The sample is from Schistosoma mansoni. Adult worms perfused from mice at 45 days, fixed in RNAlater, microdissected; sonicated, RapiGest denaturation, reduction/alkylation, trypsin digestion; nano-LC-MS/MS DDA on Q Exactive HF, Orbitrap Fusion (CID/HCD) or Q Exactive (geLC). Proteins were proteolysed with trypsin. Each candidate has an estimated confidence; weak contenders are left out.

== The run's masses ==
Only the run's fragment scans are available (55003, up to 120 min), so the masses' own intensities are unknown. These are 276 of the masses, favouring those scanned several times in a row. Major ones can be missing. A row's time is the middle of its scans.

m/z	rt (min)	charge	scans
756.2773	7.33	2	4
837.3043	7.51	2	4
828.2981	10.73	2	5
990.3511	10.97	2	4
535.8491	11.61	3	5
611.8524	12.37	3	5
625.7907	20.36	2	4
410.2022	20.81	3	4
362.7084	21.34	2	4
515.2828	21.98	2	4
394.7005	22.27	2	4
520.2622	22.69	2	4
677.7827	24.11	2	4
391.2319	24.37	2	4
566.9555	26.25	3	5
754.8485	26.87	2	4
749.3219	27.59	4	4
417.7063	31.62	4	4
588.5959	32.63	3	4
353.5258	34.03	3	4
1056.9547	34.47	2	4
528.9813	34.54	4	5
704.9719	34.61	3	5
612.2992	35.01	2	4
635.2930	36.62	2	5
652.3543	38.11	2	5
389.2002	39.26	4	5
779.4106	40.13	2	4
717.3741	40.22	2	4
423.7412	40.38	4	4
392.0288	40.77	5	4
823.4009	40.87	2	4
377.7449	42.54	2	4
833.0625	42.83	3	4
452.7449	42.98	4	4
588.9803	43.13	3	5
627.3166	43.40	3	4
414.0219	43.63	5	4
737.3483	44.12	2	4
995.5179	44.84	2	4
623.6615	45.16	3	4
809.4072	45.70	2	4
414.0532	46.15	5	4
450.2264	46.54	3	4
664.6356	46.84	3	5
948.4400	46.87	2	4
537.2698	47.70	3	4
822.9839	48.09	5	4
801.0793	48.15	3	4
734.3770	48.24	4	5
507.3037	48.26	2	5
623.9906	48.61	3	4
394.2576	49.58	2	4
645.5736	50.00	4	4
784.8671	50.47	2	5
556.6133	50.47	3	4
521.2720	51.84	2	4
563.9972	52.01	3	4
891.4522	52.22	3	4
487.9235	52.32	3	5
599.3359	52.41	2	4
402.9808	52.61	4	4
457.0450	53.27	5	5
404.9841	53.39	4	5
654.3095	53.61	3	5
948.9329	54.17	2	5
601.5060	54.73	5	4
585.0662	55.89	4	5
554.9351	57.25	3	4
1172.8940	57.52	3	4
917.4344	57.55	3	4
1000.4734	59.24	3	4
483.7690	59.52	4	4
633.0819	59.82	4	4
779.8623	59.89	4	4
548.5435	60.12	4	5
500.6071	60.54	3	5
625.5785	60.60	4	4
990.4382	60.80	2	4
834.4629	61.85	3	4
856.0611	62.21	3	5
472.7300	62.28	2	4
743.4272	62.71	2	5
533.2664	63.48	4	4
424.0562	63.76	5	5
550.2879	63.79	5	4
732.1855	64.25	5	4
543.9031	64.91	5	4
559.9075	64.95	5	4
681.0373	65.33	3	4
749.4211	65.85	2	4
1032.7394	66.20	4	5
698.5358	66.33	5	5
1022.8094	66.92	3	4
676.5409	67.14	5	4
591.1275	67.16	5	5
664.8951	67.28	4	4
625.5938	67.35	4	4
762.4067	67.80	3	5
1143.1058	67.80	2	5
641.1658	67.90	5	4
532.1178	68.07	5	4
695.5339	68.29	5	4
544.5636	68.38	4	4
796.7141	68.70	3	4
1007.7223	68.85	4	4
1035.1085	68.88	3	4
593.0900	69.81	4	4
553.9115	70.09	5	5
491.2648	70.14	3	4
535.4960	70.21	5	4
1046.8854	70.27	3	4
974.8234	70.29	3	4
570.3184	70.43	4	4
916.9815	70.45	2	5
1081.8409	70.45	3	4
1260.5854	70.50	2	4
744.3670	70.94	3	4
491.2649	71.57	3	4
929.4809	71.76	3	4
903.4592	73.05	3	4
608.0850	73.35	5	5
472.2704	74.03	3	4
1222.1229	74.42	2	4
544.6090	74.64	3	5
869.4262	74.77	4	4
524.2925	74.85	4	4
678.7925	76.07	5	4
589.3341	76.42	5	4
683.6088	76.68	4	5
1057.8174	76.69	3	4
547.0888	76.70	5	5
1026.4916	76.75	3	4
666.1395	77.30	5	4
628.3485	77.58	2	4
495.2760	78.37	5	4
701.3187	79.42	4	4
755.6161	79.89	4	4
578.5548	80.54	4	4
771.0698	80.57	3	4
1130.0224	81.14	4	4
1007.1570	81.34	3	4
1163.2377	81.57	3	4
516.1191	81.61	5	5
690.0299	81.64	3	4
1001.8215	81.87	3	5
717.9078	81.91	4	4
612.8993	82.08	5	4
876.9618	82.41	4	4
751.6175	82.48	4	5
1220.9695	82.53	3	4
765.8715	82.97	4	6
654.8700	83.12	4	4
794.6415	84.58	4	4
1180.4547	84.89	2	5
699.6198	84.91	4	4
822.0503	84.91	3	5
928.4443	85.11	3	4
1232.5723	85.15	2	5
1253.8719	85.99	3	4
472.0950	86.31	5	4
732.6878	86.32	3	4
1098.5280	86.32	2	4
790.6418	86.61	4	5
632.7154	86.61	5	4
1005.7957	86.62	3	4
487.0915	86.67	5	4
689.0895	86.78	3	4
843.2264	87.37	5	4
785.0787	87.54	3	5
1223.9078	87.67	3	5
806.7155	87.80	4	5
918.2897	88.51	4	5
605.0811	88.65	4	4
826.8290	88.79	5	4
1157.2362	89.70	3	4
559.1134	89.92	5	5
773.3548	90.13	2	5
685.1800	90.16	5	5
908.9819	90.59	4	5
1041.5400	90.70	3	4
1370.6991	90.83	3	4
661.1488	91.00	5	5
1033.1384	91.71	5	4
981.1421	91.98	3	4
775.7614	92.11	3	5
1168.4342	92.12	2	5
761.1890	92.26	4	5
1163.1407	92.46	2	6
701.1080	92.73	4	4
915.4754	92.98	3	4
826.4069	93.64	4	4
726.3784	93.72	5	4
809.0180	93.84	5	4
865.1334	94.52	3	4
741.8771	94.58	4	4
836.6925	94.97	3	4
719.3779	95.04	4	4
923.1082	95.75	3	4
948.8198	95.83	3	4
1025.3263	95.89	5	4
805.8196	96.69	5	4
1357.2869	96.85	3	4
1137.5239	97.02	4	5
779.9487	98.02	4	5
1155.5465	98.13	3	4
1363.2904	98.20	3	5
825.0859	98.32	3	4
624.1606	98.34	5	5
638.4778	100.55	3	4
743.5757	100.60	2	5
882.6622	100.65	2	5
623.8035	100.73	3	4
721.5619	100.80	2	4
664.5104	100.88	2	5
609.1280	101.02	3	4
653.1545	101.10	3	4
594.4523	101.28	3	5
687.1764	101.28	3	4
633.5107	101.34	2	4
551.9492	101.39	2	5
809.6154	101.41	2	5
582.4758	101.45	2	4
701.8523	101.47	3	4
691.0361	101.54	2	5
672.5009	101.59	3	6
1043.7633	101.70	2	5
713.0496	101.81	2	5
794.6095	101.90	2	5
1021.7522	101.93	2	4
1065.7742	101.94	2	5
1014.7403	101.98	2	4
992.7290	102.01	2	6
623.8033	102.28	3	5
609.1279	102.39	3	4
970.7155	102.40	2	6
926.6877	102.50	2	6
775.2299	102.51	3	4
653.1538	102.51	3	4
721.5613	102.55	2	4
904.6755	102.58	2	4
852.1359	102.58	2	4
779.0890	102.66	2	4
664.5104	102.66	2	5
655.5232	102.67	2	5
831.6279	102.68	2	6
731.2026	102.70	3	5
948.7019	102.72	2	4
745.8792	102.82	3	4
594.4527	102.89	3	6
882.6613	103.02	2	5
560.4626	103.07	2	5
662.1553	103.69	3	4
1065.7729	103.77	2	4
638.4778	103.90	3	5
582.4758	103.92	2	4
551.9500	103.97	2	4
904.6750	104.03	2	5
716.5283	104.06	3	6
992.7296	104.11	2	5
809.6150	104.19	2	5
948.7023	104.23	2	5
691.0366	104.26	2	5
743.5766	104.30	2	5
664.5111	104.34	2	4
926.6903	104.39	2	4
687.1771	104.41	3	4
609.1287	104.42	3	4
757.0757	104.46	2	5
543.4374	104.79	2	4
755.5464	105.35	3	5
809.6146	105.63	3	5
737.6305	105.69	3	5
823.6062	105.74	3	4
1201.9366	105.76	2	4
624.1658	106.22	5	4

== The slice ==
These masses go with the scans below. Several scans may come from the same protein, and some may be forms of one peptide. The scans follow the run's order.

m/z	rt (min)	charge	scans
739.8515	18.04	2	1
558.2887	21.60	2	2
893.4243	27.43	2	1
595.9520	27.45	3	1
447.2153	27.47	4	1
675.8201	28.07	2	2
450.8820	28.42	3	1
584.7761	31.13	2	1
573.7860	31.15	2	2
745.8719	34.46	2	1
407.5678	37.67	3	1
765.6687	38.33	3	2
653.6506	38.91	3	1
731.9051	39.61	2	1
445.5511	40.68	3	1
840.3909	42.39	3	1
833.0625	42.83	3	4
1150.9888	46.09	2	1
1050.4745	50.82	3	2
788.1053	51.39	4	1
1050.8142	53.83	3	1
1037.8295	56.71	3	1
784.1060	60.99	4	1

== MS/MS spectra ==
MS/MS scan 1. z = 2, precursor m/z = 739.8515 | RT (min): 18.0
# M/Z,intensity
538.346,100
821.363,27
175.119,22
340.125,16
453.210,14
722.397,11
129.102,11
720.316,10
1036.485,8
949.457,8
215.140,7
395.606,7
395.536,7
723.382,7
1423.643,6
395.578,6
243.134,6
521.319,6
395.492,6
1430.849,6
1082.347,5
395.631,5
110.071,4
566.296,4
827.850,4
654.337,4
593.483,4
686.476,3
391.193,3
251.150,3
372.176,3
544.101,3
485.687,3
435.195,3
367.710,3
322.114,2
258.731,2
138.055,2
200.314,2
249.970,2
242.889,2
Interpreted peaks: 175.119 (y1), 391.193 (y3), 720.316 (y6), 821.363 (y7), 949.457 (y8), 1036.485 (y9), 243.134 (b2), 372.176 (b3), 215.140 (a2)
Candidates, best first:
1) LEEASKTAEESER | 99%

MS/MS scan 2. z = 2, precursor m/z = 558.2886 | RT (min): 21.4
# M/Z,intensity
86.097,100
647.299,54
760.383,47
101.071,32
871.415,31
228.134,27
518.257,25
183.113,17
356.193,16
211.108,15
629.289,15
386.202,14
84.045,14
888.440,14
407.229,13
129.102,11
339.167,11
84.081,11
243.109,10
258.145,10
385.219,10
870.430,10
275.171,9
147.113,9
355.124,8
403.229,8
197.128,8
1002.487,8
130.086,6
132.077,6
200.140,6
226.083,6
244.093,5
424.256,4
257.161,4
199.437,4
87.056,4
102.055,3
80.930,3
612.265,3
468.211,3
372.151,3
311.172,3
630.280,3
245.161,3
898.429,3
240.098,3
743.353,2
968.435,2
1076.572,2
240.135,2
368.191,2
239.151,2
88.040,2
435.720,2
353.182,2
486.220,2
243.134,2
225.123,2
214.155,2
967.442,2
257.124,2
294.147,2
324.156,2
Interpreted peaks: 147.113 (y1), 275.171 (y2), 403.229 (y3), 518.257 (y4), 647.299 (y5), 324.156 (y5++), 760.383 (y6), 888.440 (y7), 1002.487 (y8), 228.134 (b2), 356.193 (b3), 129.102 (y1-H2O), 130.086 (y1-NH3), 257.161 (y2-H2O), 258.145 (y2-NH3), 385.219 (y3-H2O), 386.202 (y3-NH3), 629.289 (y5-H2O), 743.353 (y6-NH3), 870.430 (y7-H2O), 871.415 (y7-NH3), 435.720 (y7-H2O++), 211.108 (b2-NH3), 339.167 (b3-NH3), 200.140 (a2), 225.123 (int. LE-H2O), 243.109 (int. NQ), 243.134 (int. LE), 244.093 (int. DQ), 257.124 (int. QQ), 372.151 (int. DQQ), 486.220 (int. QLED), 84.045 (immonium E-H2O), 84.081 (immonium K-NH3), 86.097 (immonium L/I), 87.056 (immonium N), 88.040 (immonium D), 101.071 (immonium Q), 102.055 (immonium E)
Candidates, best first:
1) LNQLEDQQK | 99%

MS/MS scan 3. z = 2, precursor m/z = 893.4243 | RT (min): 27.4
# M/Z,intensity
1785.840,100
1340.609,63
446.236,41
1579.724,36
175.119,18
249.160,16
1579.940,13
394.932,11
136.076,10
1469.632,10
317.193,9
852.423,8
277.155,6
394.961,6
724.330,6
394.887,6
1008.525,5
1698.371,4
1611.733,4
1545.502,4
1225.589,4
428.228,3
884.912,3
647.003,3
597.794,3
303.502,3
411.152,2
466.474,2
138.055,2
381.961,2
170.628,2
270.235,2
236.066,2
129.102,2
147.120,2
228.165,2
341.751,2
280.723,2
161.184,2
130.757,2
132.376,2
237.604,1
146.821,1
Interpreted peaks: 175.119 (y1), 317.193 (y3), 446.236 (y4), 724.330 (y6), 852.423 (y7), 1008.525 (y8), 597.794 (y10++), 277.155 (b2), 1225.589 (b10), 1340.609 (b11), 1611.733 (b14), 428.228 (y4-H2O), 249.160 (a2), 884.912 (prec-NH3++), 1785.840 (prec), 136.076 (immonium Y)
Candidates, best first:
1) YIAEDADRKYDEAAR | 99%

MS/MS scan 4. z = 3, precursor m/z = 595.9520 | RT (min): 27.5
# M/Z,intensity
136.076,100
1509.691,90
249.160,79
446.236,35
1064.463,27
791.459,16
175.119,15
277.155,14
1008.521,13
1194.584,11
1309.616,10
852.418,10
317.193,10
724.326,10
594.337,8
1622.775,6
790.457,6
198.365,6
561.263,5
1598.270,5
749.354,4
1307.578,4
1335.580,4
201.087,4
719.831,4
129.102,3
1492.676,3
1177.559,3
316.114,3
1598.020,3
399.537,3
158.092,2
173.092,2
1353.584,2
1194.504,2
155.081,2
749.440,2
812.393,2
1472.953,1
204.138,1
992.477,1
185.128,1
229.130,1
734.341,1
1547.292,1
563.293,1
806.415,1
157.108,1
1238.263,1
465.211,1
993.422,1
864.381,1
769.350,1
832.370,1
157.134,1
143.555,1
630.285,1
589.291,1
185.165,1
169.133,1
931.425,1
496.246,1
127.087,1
The same neutral mass as scan 3, in a different charge state and at about the same time. The peaks in common include that scan's b2, y1, y3, y4, y6, y7 and y8.
Interpreted peaks: 175.119 (y1), 317.193 (y3), 446.236 (y4), 561.263 (y5), 724.326 (y6), 852.418 (y7), 1008.521 (y8), 1194.584 (y10), 1309.616 (y11), 719.831 (y12++), 1509.691 (y13), 1622.775 (y14), 277.155 (b2), 157.108 (y1-H2O), 158.092 (y1-NH3), 229.130 (y2-NH3), 496.246 (y8-NH3++), 1177.559 (y10-NH3), 1492.676 (y13-NH3), 249.160 (a2), 157.134 (int. IA-CO), 173.092 (int. AE-CO), 185.128 (int. IA), 201.087 (int. AE), 316.114 (int. AED), 563.293 (int. DRKY), 136.076 (immonium Y)
Candidates, best first:
1) YIAEDADRKYDEAAR | 99%

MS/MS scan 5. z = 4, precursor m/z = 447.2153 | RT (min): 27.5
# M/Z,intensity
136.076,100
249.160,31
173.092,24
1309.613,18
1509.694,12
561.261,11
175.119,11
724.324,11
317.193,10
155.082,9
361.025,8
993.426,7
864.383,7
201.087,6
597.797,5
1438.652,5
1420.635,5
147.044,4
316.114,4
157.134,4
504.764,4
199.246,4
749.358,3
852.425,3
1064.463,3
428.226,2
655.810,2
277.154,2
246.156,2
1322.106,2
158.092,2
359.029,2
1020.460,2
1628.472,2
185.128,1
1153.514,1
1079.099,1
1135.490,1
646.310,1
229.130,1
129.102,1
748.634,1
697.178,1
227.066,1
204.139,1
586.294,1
The same neutral mass as scan 3, in a different charge state and at about the same time. The peaks in common include that scan's b2, y1, y3, y6, y7 and y10++.
Interpreted peaks: 175.119 (y1), 246.156 (y2), 317.193 (y3), 561.261 (y5), 724.324 (y6), 852.425 (y7), 504.764 (y8++), 597.797 (y10++), 1309.613 (y11), 1438.652 (y12), 1509.694 (y13), 277.154 (b2), 158.092 (y1-NH3), 229.130 (y2-NH3), 428.226 (y4-H2O), 646.310 (y11-H2O++), 1420.635 (y12-H2O), 249.160 (a2), 157.134 (int. IA-CO), 173.092 (int. AE-CO), 185.128 (int. IA), 201.087 (int. AE), 316.114 (int. AED), 136.076 (immonium Y)
Candidates, best first:
1) YIAEDADRKYDEAAR | 99%

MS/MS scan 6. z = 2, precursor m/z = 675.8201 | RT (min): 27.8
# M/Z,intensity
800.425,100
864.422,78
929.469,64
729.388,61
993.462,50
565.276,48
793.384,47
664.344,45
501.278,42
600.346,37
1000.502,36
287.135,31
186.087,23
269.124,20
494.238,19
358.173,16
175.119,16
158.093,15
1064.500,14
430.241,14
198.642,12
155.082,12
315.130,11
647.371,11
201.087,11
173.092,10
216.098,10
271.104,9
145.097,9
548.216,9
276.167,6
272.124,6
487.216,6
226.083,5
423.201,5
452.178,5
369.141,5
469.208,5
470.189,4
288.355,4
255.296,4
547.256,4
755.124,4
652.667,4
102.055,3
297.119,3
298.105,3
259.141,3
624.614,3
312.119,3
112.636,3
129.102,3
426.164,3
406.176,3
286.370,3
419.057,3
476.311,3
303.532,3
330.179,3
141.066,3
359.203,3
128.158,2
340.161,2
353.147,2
Interpreted peaks: 175.119 (y1), 276.167 (y2), 423.201 (y3), 494.238 (y4), 565.276 (y5), 664.344 (y6), 793.384 (y7), 864.422 (y8), 993.462 (y9), 1064.500 (y10), 173.092 (b2), 287.135 (b3), 358.173 (b4), 487.216 (b5), 158.093 (y1-NH3), 359.203 (y3-CH4SO), 406.176 (y3-NH3), 430.241 (y4-CH4SO), 501.278 (y5-CH4SO), 547.256 (y5-H2O), 600.346 (y6-CH4SO), 729.388 (y7-CH4SO), 800.425 (y8-CH4SO), 929.469 (y9-CH4SO), 1000.502 (y10-CH4SO), 155.082 (b2-H2O), 269.124 (b3-H2O), 340.161 (b4-H2O), 469.208 (b5-H2O), 470.189 (b5-NH3), 145.097 (a2), 259.141 (a3), 330.179 (a4), 186.087 (int. NA), 201.087 (int. AE), 216.098 (int. TN), 272.124 (int. AEA), 297.119 (int. NAE-H2O), 315.130 (int. NAE), 102.055 (immonium E)
Candidates, best first:
1) ATNAEAEVAAM[+15.9949]TR | 99%

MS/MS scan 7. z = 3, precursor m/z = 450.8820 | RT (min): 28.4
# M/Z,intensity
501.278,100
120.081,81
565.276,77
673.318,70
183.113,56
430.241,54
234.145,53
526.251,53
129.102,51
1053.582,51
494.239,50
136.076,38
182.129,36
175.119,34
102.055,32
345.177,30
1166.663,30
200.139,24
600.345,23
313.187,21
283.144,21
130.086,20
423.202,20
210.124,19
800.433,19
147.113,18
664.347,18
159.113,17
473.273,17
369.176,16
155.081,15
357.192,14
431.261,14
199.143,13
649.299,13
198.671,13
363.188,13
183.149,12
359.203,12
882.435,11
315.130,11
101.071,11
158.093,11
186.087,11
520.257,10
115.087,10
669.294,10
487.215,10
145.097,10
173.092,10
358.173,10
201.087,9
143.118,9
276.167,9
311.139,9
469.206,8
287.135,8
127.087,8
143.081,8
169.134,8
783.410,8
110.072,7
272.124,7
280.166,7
Same neutral mass as scan 6, in a different charge state. The peaks in common include scan 6's b4, b5, y1, y2, y3, y4, y5 and y6.
Interpreted peaks: 175.119 (y1), 276.167 (y2), 423.202 (y3), 494.239 (y4), 565.276 (y5), 283.144 (y5++), 664.347 (y6), 173.092 (b2), 287.135 (b3), 358.173 (b4), 487.215 (b5), 158.093 (y1-NH3), 359.203 (y3-CH4SO), 430.241 (y4-CH4SO), 501.278 (y5-CH4SO), 600.345 (y6-CH4SO), 155.081 (b2-H2O), 469.206 (b5-H2O), 145.097 (a2), 272.124 (int. AEA), 315.130 (int. NAE), 102.055 (immonium E)
Candidates, best first:
1) ATNAEAEVAAM[+15.9949]TR | 99%

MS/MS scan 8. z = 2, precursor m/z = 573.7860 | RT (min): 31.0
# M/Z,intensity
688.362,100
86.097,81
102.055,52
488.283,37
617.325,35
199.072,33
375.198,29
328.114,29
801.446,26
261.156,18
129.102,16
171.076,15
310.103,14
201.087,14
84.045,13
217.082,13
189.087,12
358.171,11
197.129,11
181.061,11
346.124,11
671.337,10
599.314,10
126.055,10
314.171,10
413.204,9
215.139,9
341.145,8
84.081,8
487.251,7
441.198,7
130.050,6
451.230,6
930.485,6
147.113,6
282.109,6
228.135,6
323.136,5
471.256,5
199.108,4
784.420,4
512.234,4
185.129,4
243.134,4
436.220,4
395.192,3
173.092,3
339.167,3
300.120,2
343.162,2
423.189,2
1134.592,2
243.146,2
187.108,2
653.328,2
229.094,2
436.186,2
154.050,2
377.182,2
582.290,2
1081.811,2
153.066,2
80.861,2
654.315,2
Interpreted peaks: 147.113 (y1), 261.156 (y2), 375.198 (y3), 488.283 (y4), 617.325 (y5), 688.362 (y6), 801.446 (y7), 930.485 (y8), 217.082 (b2), 346.124 (b3), 129.102 (y1-H2O), 243.146 (y2-H2O), 358.171 (y3-NH3), 471.256 (y4-NH3), 599.314 (y5-H2O), 671.337 (y6-NH3), 784.420 (y7-NH3), 199.072 (b2-H2O), 328.114 (b3-H2O), 441.198 (b4-H2O), 512.234 (b5-H2O), 102.055 (a1), 189.087 (a2), 173.092 (int. AE-CO), 185.129 (int. IA), 201.087 (int. AE), 215.139 (int. EI-CO), 228.135 (int. LN), 229.094 (int. NN), 243.134 (int. EI), 314.171 (int. EIA), 84.045 (immonium E-H2O), 84.081 (immonium K-NH3), 86.097 (immonium L/I)
Candidates, best first:
1) ESEIAELNNK | 99%

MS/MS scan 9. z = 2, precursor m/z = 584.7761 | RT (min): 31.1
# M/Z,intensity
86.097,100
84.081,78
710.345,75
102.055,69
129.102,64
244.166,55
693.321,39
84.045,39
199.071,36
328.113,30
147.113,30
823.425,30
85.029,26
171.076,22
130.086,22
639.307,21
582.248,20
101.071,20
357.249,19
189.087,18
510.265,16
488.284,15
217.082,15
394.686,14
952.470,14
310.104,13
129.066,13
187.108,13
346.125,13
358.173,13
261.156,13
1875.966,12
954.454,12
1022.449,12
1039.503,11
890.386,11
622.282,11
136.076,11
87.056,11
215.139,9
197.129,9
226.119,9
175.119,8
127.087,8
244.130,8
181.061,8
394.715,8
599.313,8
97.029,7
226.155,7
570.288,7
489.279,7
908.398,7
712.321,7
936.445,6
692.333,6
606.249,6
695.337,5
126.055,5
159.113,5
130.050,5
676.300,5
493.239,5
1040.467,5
Against scan 8, the neutral mass is about 21.98 Da heavier. Shared peaks include that scan's b2, b3, y1, y2 and y4. Shifted by that mass: that scan's y5 to 639.307, y6 to 710.345, y7 to 823.425, y8 to 952.470.
Interpreted peaks: 147.113 (y1), 261.156 (y2), 488.284 (y4), 639.307 (y5), 710.345 (y6), 823.425 (y7), 952.470 (y8), 1039.503 (y9), 217.082 (b2), 346.125 (b3), 908.398 (b8), 1022.449 (b9), 129.102 (y1-H2O), 130.086 (y1-NH3), 244.130 (y2-NH3), 358.173 (y3-NH3), 622.282 (y5-NH3), 692.333 (y6-H2O), 693.321 (y6-NH3), 199.071 (b2-H2O), 328.113 (b3-H2O), 890.386 (b8-H2O), 102.055 (a1), 189.087 (a2), 84.045 (immonium E-H2O), 84.081 (immonium K-NH3), 86.097 (immonium L/I), 87.056 (immonium N)
Candidates, best first:
1) ESEIAELNNK + a sodium ion in place of a proton (+21.982 Da) (site open) | 90%

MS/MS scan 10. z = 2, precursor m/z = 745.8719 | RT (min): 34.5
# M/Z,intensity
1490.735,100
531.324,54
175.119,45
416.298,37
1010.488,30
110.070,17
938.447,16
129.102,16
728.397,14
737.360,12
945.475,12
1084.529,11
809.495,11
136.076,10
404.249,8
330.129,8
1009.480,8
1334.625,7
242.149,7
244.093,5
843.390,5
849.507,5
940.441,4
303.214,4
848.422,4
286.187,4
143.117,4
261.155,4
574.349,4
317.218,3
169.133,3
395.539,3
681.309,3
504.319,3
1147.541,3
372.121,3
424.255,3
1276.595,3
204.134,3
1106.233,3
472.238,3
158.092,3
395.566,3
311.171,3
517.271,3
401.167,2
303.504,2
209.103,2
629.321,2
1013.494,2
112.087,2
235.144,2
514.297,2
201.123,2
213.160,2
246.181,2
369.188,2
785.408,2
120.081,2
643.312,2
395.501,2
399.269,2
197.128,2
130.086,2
Interpreted peaks: 175.119 (y1), 848.422 (y8), 1334.625 (y13), 643.312 (b6), 843.390 (b8), 1013.494 (b10), 1084.529 (b11), 158.092 (y1-NH3), 737.360 (prec-NH3++), 1490.735 (prec), 112.087 (immonium R-NH3)
Candidates, best first:
1) RATNAEAEVAAMTR | 90%

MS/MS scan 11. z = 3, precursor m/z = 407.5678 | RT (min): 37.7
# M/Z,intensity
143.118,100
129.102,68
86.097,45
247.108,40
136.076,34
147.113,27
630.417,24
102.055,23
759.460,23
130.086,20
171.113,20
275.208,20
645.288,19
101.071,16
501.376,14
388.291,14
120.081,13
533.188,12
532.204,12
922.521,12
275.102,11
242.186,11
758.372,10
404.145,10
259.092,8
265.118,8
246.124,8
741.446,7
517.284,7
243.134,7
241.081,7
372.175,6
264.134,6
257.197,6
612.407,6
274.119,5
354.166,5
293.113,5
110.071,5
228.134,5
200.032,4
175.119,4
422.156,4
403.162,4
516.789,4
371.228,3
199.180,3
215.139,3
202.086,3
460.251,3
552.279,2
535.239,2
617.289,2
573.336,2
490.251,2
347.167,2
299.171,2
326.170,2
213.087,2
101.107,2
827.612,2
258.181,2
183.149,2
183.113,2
Interpreted peaks: 147.113 (y1), 275.208 (y2), 388.291 (y3), 501.376 (y4), 630.417 (y5), 759.460 (y6), 922.521 (y7), 171.113 (b2), 299.171 (b3), 129.102 (y1-H2O), 130.086 (y1-NH3), 257.197 (y2-H2O), 258.181 (y2-NH3), 612.407 (y5-H2O), 741.446 (y6-H2O), 371.228 (y6-H2O++), 516.789 (y8-H2O++), 517.284 (y8-NH3++), 143.118 (a2), 215.139 (int. EL-CO), 228.134 (int. VQ), 241.081 (int. EE-H2O), 242.186 (int. LK), 243.134 (int. EL), 259.092 (int. EE), 265.118 (int. YE-CO), 275.102 (int. YE-H2O), 293.113 (int. YE), 354.166 (int. EEL-H2O), 372.175 (int. EEL), 404.145 (int. YEE-H2O), 422.156 (int. YEE), 535.239 (int. YEEL), 86.097 (immonium L/I), 101.071 (immonium Q), 101.107 (immonium K), 102.055 (immonium E), 136.076 (immonium Y)
Candidates, best first:
1) AVQYEELLKK | 99%

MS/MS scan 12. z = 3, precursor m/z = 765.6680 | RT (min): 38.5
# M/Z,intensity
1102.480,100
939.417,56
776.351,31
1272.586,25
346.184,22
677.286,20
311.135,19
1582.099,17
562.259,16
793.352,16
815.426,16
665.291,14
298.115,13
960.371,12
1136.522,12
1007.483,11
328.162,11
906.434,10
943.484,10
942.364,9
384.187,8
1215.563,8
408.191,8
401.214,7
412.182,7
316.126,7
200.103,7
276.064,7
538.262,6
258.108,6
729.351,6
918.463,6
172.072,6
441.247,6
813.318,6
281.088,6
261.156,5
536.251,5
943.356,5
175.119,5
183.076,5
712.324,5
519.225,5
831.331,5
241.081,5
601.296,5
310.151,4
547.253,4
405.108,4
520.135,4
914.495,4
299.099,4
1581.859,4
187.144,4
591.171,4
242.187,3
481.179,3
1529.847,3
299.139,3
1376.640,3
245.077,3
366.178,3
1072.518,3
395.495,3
Interpreted peaks: 261.156 (y2), 408.191 (y3), 536.251 (y4), 665.291 (y5), 793.352 (y6), 906.434 (y7), 1007.483 (y8), 1136.522 (y9), 200.103 (b2), 328.162 (b3), 441.247 (b4), 831.331 (b7), 960.371 (b8), 519.225 (y4-NH3), 601.296 (y5-CH4SO), 729.351 (y6-CH4SO), 943.484 (y8-CH4SO), 183.076 (b2-NH3), 310.151 (b3-H2O), 311.135 (b3-NH3), 538.262 (b5-H2O), 813.318 (b7-H2O), 942.364 (b8-H2O), 943.356 (b8-NH3), 405.108 (int. C[+57.0215]DE), 520.135 (int. DC[+57.0215]DE)
Candidates, best first:
1) QAQIDC[+57.0215]DEAQETLQEQM[+15.9949]NK | 99%
Probably co-isolated: NGSGIYYVDTDGNR, 2+, precursor 765.85. Ions: 172.072 (b2), 175.119 (y1), 316.126 (b4), 346.184 (y3), 562.259 (y5), 677.286 (y6), 776.351 (y7), 939.417 (y8), 1102.480 (y9), 1215.563 (y10), 1272.586 (y11)

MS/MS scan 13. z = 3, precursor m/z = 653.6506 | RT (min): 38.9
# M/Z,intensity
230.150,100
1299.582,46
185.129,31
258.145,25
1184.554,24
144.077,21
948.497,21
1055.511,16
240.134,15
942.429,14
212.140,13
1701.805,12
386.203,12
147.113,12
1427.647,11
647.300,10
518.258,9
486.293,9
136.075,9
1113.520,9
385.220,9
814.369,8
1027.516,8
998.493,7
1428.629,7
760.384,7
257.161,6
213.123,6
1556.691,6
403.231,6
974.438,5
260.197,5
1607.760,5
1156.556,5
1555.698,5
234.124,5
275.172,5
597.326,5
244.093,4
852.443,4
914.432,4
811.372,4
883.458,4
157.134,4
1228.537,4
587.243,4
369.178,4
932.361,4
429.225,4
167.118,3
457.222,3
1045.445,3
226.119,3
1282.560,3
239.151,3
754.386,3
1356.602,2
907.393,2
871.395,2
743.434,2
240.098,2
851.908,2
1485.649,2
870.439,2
Interpreted peaks: 147.113 (y1), 275.172 (y2), 403.231 (y3), 518.258 (y4), 647.300 (y5), 760.384 (y6), 1701.805 (y14), 258.145 (b2), 257.161 (y2-H2O), 385.220 (y3-H2O), 386.203 (y3-NH3), 870.439 (y7-H2O), 240.134 (b2-H2O), 230.150 (a2)
Candidates, best first:
1) [+57.0215]-SIADDERLNQLEDQQK | 40%

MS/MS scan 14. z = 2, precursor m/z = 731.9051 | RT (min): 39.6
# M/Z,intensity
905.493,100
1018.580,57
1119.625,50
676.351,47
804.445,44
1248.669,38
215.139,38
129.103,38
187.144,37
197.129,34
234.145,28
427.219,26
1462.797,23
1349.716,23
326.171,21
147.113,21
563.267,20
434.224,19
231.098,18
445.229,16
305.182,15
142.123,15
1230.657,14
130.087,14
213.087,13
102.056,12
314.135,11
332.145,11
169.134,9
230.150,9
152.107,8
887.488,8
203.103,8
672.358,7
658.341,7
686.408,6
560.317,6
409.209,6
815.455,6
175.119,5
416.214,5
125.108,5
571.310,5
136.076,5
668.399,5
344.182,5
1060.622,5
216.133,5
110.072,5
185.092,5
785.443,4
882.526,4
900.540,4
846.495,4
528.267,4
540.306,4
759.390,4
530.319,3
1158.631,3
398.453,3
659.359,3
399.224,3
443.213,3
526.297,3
Interpreted peaks: 147.113 (y1), 234.145 (y2), 305.182 (y3), 434.224 (y4), 563.267 (y5), 676.351 (y6), 804.445 (y7), 905.493 (y8), 1018.580 (y9), 1119.625 (y10), 560.317 (y10++), 1248.669 (y11), 1349.716 (y12), 215.139 (b2), 344.182 (b3), 445.229 (b4), 659.359 (b6), 900.540 (b8), 1158.631 (b10), 129.103 (y1-H2O), 130.087 (y1-NH3), 216.133 (y2-H2O), 416.214 (y4-H2O), 658.341 (y6-H2O), 887.488 (y8-H2O), 1230.657 (y11-H2O), 197.129 (b2-H2O), 326.171 (b3-H2O), 427.219 (b4-H2O), 540.306 (b5-H2O), 882.526 (b8-H2O), 187.144 (a2), 1462.797 (prec), 203.103 (int. TE-CO), 213.087 (int. TE-H2O), 230.150 (int. TK), 231.098 (int. TE), 314.135 (int. TET-H2O), 332.145 (int. TET), 443.213 (int. LEEA), 102.056 (immonium E)
Candidates, best first:
1) LTETLTKLEEASK | 99%

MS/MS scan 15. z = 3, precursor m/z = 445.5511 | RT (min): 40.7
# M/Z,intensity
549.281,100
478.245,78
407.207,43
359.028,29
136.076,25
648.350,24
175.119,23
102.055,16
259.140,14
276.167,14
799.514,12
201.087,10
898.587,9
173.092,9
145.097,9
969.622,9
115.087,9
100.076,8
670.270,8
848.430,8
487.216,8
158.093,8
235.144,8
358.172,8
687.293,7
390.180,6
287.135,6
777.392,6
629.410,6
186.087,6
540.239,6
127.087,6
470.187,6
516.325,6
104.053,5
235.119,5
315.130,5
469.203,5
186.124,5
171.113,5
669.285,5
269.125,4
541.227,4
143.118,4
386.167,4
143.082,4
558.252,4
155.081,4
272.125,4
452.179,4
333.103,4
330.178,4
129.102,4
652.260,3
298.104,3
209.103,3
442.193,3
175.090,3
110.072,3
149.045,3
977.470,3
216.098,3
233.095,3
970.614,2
Compared with scan 7, the neutral mass is about 15.99 Da lighter. The peaks in common include that scan's b2, b3, b4, b5, y1 and y2. Moved by the same mass: that scan's y3 to 407.207, y4 to 478.245, y5 to 549.281, y6 to 648.350.
Interpreted peaks: 175.119 (y1), 276.167 (y2), 407.207 (y3), 478.245 (y4), 549.281 (y5), 648.350 (y6), 777.392 (y7), 848.430 (y8), 977.470 (y9), 173.092 (b2), 287.135 (b3), 358.172 (b4), 487.216 (b5), 558.252 (b6), 687.293 (b7), 158.093 (y1-NH3), 390.180 (y3-NH3), 155.081 (b2-H2O), 269.125 (b3-H2O), 469.203 (b5-H2O), 470.187 (b5-NH3), 540.239 (b6-H2O), 541.227 (b6-NH3), 669.285 (b7-H2O), 670.270 (b7-NH3), 145.097 (a2), 259.140 (a3), 330.178 (a4), 115.087 (int. AA-CO), 143.082 (int. AA), 143.118 (int. VA-CO), 171.113 (int. VA), 186.087 (int. NA), 201.087 (int. AE), 216.098 (int. TN), 233.095 (int. MT), 272.125 (int. AEA), 315.130 (int. NAE), 386.167 (int. NAEA), 102.055 (immonium E), 104.053 (immonium M)
Candidates, best first:
1) ATNAEAEVAAMTR | 99%
Probably co-isolated: VYNVTPHAVGIIVNKR, 4+, precursor 445.76. Ions: 516.325 (y4), 629.410 (y5), 799.514 (y7), 898.587 (y8), 969.622 (y9)

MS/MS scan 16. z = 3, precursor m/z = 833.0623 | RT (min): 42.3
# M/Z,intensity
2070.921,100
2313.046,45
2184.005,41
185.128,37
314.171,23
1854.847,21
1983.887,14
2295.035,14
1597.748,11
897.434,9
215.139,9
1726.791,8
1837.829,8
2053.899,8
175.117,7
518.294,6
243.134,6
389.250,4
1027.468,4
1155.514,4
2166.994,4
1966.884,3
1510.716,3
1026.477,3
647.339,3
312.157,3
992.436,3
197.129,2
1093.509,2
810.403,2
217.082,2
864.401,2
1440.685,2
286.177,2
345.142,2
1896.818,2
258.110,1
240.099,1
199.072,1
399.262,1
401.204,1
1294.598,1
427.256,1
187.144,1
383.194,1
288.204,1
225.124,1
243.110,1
Interpreted peaks: 175.117 (y1), 288.204 (y2), 389.250 (y3), 518.294 (y4), 647.339 (y5), 810.403 (y6), 897.434 (y7), 1026.477 (y8), 1155.514 (y9), 1510.716 (y12), 1597.748 (y13), 1726.791 (y14), 1854.847 (y15), 1983.887 (y16), 2070.921 (y17), 2184.005 (y18), 2313.046 (y19), 185.128 (b2), 314.171 (b3), 427.256 (b4), 1294.598 (y10-NH3), 1837.829 (y15-NH3), 2053.899 (y17-NH3), 2166.994 (y18-NH3), 2295.035 (y19-H2O), 286.177 (a3), 399.262 (a4), 187.144 (int. TI-CO), 197.129 (int. TI-H2O), 199.072 (int. SE-H2O), 215.139 (int. TI), 217.082 (int. SE), 225.124 (int. LE-H2O), 240.099 (int. EQ-H2O), 243.134 (int. LE), 258.110 (int. EQ), 345.142 (int. SEQ)
Candidates, best first:
1) ALEISEQESAQREESYEETIR | 99%

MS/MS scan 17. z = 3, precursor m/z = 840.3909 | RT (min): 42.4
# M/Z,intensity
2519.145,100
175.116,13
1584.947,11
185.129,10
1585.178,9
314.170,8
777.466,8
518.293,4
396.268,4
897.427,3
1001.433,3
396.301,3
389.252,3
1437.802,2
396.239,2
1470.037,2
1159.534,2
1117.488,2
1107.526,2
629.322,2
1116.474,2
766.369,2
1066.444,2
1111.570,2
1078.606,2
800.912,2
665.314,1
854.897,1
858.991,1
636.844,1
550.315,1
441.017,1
Interpreted peaks: 175.116 (y1), 389.252 (y3), 518.293 (y4), 897.427 (y7), 185.129 (b2), 314.170 (b3), 665.314 (b6), 1001.433 (b17++), 1116.474 (b19++), 629.322 (y5-H2O), 854.897 (y14-H2O++), 2519.145 (prec)
Candidates, best first:
1) ALEISEQESAQREESYEETIR with a sodium ion in place of a proton (+21.982 Da); the site is not settled | 40%

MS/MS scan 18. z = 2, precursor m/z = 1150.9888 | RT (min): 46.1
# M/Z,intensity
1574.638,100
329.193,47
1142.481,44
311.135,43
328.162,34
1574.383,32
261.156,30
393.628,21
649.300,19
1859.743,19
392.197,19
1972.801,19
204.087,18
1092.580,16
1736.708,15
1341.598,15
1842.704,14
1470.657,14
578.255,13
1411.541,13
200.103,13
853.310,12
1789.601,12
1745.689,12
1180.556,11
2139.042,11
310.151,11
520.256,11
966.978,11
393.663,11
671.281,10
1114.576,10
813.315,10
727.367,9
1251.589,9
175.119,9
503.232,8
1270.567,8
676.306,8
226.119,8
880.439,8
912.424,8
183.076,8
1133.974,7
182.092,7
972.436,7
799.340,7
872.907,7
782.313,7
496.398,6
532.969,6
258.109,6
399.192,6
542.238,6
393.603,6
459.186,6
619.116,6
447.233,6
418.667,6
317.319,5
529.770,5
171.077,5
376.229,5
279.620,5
Relative to scan 12, the neutral mass is about 5.98 Da heavier. Recurring here: scan 12's b2, b3 and y2. Shifted by that mass: that scan's y5 to 671.281, y6 to 799.340, y7 to 912.424.
Interpreted peaks: 261.156 (y2), 392.197 (y3), 520.256 (y4), 671.281 (y5), 799.340 (y6), 912.424 (y7), 1270.567 (y10), 1341.598 (y11), 1470.657 (y12), 200.103 (b2), 328.162 (b3), 503.232 (y4-NH3), 782.313 (y6-NH3), 182.092 (b2-H2O), 183.076 (b2-NH3), 310.151 (b3-H2O), 311.135 (b3-NH3), 813.315 (b7-H2O), 1142.481 (prec-NH3++)
Candidates, best first:
1) QAQIDC[+57.0215]DEAQETLQEQMNK with a sodium ion in place of a proton (+21.982 Da); the site is not settled | 90%

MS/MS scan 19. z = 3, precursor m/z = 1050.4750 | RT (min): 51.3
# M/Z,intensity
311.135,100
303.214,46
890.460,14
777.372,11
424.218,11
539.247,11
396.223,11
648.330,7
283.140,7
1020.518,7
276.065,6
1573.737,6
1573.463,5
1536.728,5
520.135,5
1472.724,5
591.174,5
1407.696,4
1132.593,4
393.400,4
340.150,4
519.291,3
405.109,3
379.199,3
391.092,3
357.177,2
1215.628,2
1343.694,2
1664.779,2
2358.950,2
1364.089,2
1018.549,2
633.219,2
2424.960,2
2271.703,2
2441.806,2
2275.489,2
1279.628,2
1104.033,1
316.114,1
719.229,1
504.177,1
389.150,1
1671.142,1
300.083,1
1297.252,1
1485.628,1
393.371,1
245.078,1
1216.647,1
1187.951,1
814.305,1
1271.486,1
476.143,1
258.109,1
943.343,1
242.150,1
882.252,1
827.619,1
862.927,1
Interpreted peaks: 303.214 (y2), 519.291 (y4), 648.330 (y5), 777.372 (y6), 890.460 (y7), 1018.549 (y8), 1132.593 (y9), 1279.628 (y10), 1407.696 (y11), 1536.728 (y12), 1664.779 (y13), 1104.033 (y18++), 311.135 (b3), 424.218 (b4), 539.247 (b5), 814.305 (b7), 943.343 (b8), 1271.486 (b11), 1485.628 (b13), 1215.628 (y10-CH4SO), 1343.694 (y11-CH4SO), 1472.724 (y12-CH4SO), 283.140 (a3), 396.223 (a4), 242.150 (int. QI), 245.078 (int. DE), 258.109 (int. QE), 276.065 (int. DC[+57.0215]), 316.114 (int. DEA), 357.177 (int. QID), 389.150 (int. IDC[+57.0215]), 391.092 (int. DC[+57.0215]D), 405.109 (int. C[+57.0215]DE), 476.143 (int. C[+57.0215]DEA), 504.177 (int. IDC[+57.0215]D), 520.135 (int. DC[+57.0215]DE)
Candidates, best first:
1) [-17.0265]-QAQIDC[+57.0215]DEAQETLQEQM[+15.9949]NKLEETDKR | 99%

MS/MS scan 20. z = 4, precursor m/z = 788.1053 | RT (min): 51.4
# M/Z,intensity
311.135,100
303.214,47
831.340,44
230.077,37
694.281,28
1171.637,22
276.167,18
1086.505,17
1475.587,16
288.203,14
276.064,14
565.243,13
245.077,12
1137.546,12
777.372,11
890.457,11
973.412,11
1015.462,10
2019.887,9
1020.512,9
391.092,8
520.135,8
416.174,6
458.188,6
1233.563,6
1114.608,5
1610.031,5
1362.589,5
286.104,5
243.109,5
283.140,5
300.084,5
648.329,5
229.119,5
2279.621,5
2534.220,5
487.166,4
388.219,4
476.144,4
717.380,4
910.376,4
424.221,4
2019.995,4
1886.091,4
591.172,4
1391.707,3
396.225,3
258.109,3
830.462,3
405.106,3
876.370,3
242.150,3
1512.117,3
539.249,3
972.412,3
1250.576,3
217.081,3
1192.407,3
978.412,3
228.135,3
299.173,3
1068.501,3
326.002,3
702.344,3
The same neutral mass as scan 19, in a different charge state and at about the same time. Recurring here: scan 19's b3, b4, b5, y2, y5, y6 and y7.
Interpreted peaks: 303.214 (y2), 648.329 (y5), 777.372 (y6), 890.457 (y7), 1068.501 (y17++), 311.135 (b3), 424.221 (b4), 539.249 (b5), 283.140 (a3), 396.225 (a4), 391.092 (int. DC[+57.0215]D), 405.106 (int. C[+57.0215]DE), 458.188 (int. EAQE), 476.144 (int. C[+57.0215]DEA), 520.135 (int. DC[+57.0215]DE)
Candidates, best first:
1) [-17.0265]-QAQIDC[+57.0215]DEAQETLQEQM[+15.9949]NKLEETDKR | 90%
Probably co-isolated: NAGYGGLNLSIEGPSK, 2+, precursor 788.90. Ions: 243.109 (b3), 388.219 (y4), 717.380 (y7), 830.462 (y8), 1114.608 (y11), 1171.637 (y12), 1391.707 (y14)

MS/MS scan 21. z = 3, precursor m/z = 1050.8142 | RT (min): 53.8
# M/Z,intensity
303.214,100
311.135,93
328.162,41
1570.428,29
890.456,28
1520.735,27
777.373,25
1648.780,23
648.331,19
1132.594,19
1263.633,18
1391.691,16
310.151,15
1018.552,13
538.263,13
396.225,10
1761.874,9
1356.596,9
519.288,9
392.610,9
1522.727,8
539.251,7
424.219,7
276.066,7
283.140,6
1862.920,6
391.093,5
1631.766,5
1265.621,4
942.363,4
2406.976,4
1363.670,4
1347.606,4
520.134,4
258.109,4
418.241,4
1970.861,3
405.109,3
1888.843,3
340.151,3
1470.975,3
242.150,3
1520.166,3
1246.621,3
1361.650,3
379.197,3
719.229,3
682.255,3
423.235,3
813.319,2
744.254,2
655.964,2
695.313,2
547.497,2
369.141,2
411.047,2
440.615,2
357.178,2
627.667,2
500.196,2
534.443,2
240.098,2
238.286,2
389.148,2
Against scan 19, this peptide measures about 1.02 Da heavier. Recurring here: scan 19's y2, y4, y5, y6, y7, y8 and y9.
Interpreted peaks: 303.214 (y2), 418.241 (y3), 519.288 (y4), 648.331 (y5), 777.373 (y6), 890.456 (y7), 1018.552 (y8), 1132.594 (y9), 1263.633 (y10), 1391.691 (y11), 1520.735 (y12), 1648.780 (y13), 1761.874 (y14), 1862.920 (y15), 328.162 (b3), 1631.766 (y13-NH3), 310.151 (b3-H2O), 311.135 (b3-NH3), 423.235 (b4-H2O), 424.219 (b4-NH3), 538.263 (b5-H2O), 813.319 (b7-H2O), 942.363 (b8-H2O), 240.098 (int. QE-H2O), 242.150 (int. QI), 258.109 (int. QE), 276.066 (int. DC[+57.0215]), 357.178 (int. QID), 389.148 (int. IDC[+57.0215]), 391.093 (int. DC[+57.0215]D), 405.109 (int. C[+57.0215]DE), 520.134 (int. DC[+57.0215]DE)
Candidates, best first:
1) QAQIDC[+57.0215]DEAQETLQEQMNKLEETDKR | 99%

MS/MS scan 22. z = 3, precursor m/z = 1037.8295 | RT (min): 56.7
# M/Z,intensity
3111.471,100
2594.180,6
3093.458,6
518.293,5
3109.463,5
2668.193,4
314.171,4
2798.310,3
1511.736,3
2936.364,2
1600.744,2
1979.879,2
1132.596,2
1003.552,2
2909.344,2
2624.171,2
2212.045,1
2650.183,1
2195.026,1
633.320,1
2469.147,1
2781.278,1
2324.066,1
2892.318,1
Compared with scan 16, the neutral mass is about 614.30 Da heavier. The peaks in common include that scan's b3. Shifted by that mass: scan 16's y3 to 1003.552 (y8 here), y4 to 1132.596 (y9 here), y7 to 1511.736 (y12 here), y13 to 2212.045 (y18 here), y15 to 2469.147 (y20 here).
Interpreted peaks: 518.293 (y4), 633.320 (y5), 1003.552 (y8), 1132.596 (y9), 1511.736 (y12), 2212.045 (y18), 2469.147 (y20), 2798.310 (y23), 314.171 (b3), 1600.744 (b14), 1979.879 (b17), 2594.180 (b22), 2195.026 (y18-NH3), 2324.066 (y19-NH3), 2668.193 (y22-NH3), 2781.278 (y23-NH3), 2909.344 (y24-H2O), 3111.471 (prec)
Candidates, best first:
1) ALEISEQESAQREESYEETIRDLTER | 90%

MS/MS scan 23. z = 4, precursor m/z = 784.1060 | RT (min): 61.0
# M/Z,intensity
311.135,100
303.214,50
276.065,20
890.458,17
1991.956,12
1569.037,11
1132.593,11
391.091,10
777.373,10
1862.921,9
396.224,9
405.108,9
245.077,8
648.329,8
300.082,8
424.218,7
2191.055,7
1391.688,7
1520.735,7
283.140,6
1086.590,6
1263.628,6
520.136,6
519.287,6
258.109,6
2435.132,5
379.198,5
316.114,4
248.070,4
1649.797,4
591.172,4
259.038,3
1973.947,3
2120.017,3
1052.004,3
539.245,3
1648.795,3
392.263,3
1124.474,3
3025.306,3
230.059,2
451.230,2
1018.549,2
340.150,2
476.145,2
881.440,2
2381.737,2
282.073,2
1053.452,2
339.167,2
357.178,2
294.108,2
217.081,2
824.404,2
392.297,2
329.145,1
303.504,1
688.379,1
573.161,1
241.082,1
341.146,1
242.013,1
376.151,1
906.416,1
Relative to scan 20, this peptide measures about 16.00 Da lighter. Shared peaks include scan 20's b3, b4, b5, y2, y5, y6 and y7.
Interpreted peaks: 303.214 (y2), 519.287 (y4), 648.329 (y5), 777.373 (y6), 890.458 (y7), 1018.549 (y8), 1132.593 (y9), 1263.628 (y10), 1391.688 (y11), 1520.735 (y12), 1648.795 (y13), 881.440 (y14++), 1862.921 (y15), 1991.956 (y16), 2120.017 (y17), 2191.055 (y18), 2435.132 (y20), 311.135 (b3), 424.218 (b4), 539.245 (b5), 1973.947 (y16-H2O), 1052.004 (y17-NH3++), 294.108 (b3-NH3), 283.140 (a3), 396.224 (a4), 217.081 (int. TD), 245.077 (int. DE), 248.070 (int. DC[+57.0215]-CO), 258.109 (int. QE), 276.065 (int. DC[+57.0215]), 316.114 (int. DEA), 329.145 (int. EAQ), 357.178 (int. QID), 391.091 (int. DC[+57.0215]D), 405.108 (int. C[+57.0215]DE), 476.145 (int. C[+57.0215]DEA), 520.136 (int. DC[+57.0215]DE), 1649.797 (y13 iso1)
Candidates, best first:
1) [-17.0265]-QAQIDC[+57.0215]DEAQETLQEQMNKLEETDKR | 99%

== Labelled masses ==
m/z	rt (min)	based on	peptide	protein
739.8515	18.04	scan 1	LEEASKTAEESER	Tropomyosin-1 (P42637)
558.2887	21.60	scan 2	LNQLEDQQK	Tropomyosin-1 (P42637)
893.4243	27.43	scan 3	YIAEDADRKYDEAAR	Tropomyosin-1 (P42637)
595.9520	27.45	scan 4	YIAEDADRKYDEAAR	Tropomyosin-1 (P42637)
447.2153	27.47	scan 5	YIAEDADRKYDEAAR	Tropomyosin-1 (P42637)
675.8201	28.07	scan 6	ATNAEAEVAAM[+15.9949]TR	Tropomyosin-1 (P42637)
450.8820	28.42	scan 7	ATNAEAEVAAM[+15.9949]TR	Tropomyosin-1 (P42637)
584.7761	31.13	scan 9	ESEIAELNNK + a sodium ion in place of a proton (+21.982 Da) (site open)	Tropomyosin-1 (P42637)
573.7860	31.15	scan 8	ESEIAELNNK	Tropomyosin-1 (P42637)
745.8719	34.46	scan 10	RATNAEAEVAAMTR	Tropomyosin-1 (P42637)
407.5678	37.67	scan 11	AVQYEELLKK	Tropomyosin-1 (P42637)
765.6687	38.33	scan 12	QAQIDC[+57.0215]DEAQETLQEQM[+15.9949]NK	Tropomyosin-1 (P42637)
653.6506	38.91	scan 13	[+57.0215]-SIADDERLNQLEDQQK (only a guess)	Tropomyosin-1 (P42637), if the peptide is right
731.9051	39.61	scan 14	LTETLTKLEEASK	Tropomyosin-1 (P42637)
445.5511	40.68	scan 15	ATNAEAEVAAMTR	Tropomyosin-1 (P42637)
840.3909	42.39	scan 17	ALEISEQESAQREESYEETIR, carrying a sodium ion in place of a proton (+21.982 Da) at an undetermined site (only a guess)	Tropomyosin-1 (P42637), if the peptide is right
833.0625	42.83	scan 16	ALEISEQESAQREESYEETIR	Tropomyosin-1 (P42637)
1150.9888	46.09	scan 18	QAQIDC[+57.0215]DEAQETLQEQMNK + a sodium ion in place of a proton (+21.982 Da) (site open)	Tropomyosin-1 (P42637)
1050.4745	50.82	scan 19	[-17.0265]-QAQIDC[+57.0215]DEAQETLQEQM[+15.9949]NKLEETDKR	Tropomyosin-1 (P42637)
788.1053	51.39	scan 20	[-17.0265]-QAQIDC[+57.0215]DEAQETLQEQM[+15.9949]NKLEETDKR	Tropomyosin-1 (P42637)
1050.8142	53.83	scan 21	QAQIDC[+57.0215]DEAQETLQEQMNKLEETDKR	Tropomyosin-1 (P42637)
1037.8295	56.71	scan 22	ALEISEQESAQREESYEETIRDLTER	Tropomyosin-1 (P42637)
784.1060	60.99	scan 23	[-17.0265]-QAQIDC[+57.0215]DEAQETLQEQMNKLEETDKR	Tropomyosin-1 (P42637)

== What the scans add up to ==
- Scans 1, 2, 3, 4, 5, 6, 7, 8, 9, 10, 11, 12, 14, 15, 16, 18, 19, 20, 21, 22 and 23: 12 peptides of Tropomyosin-1 (P42637). These scans cover residues 22-31, 40-49, 52-90, 106-125, 141-149, 153-167 and 206-231 of its 284 residues. Scans 13 and 17 may belong here too.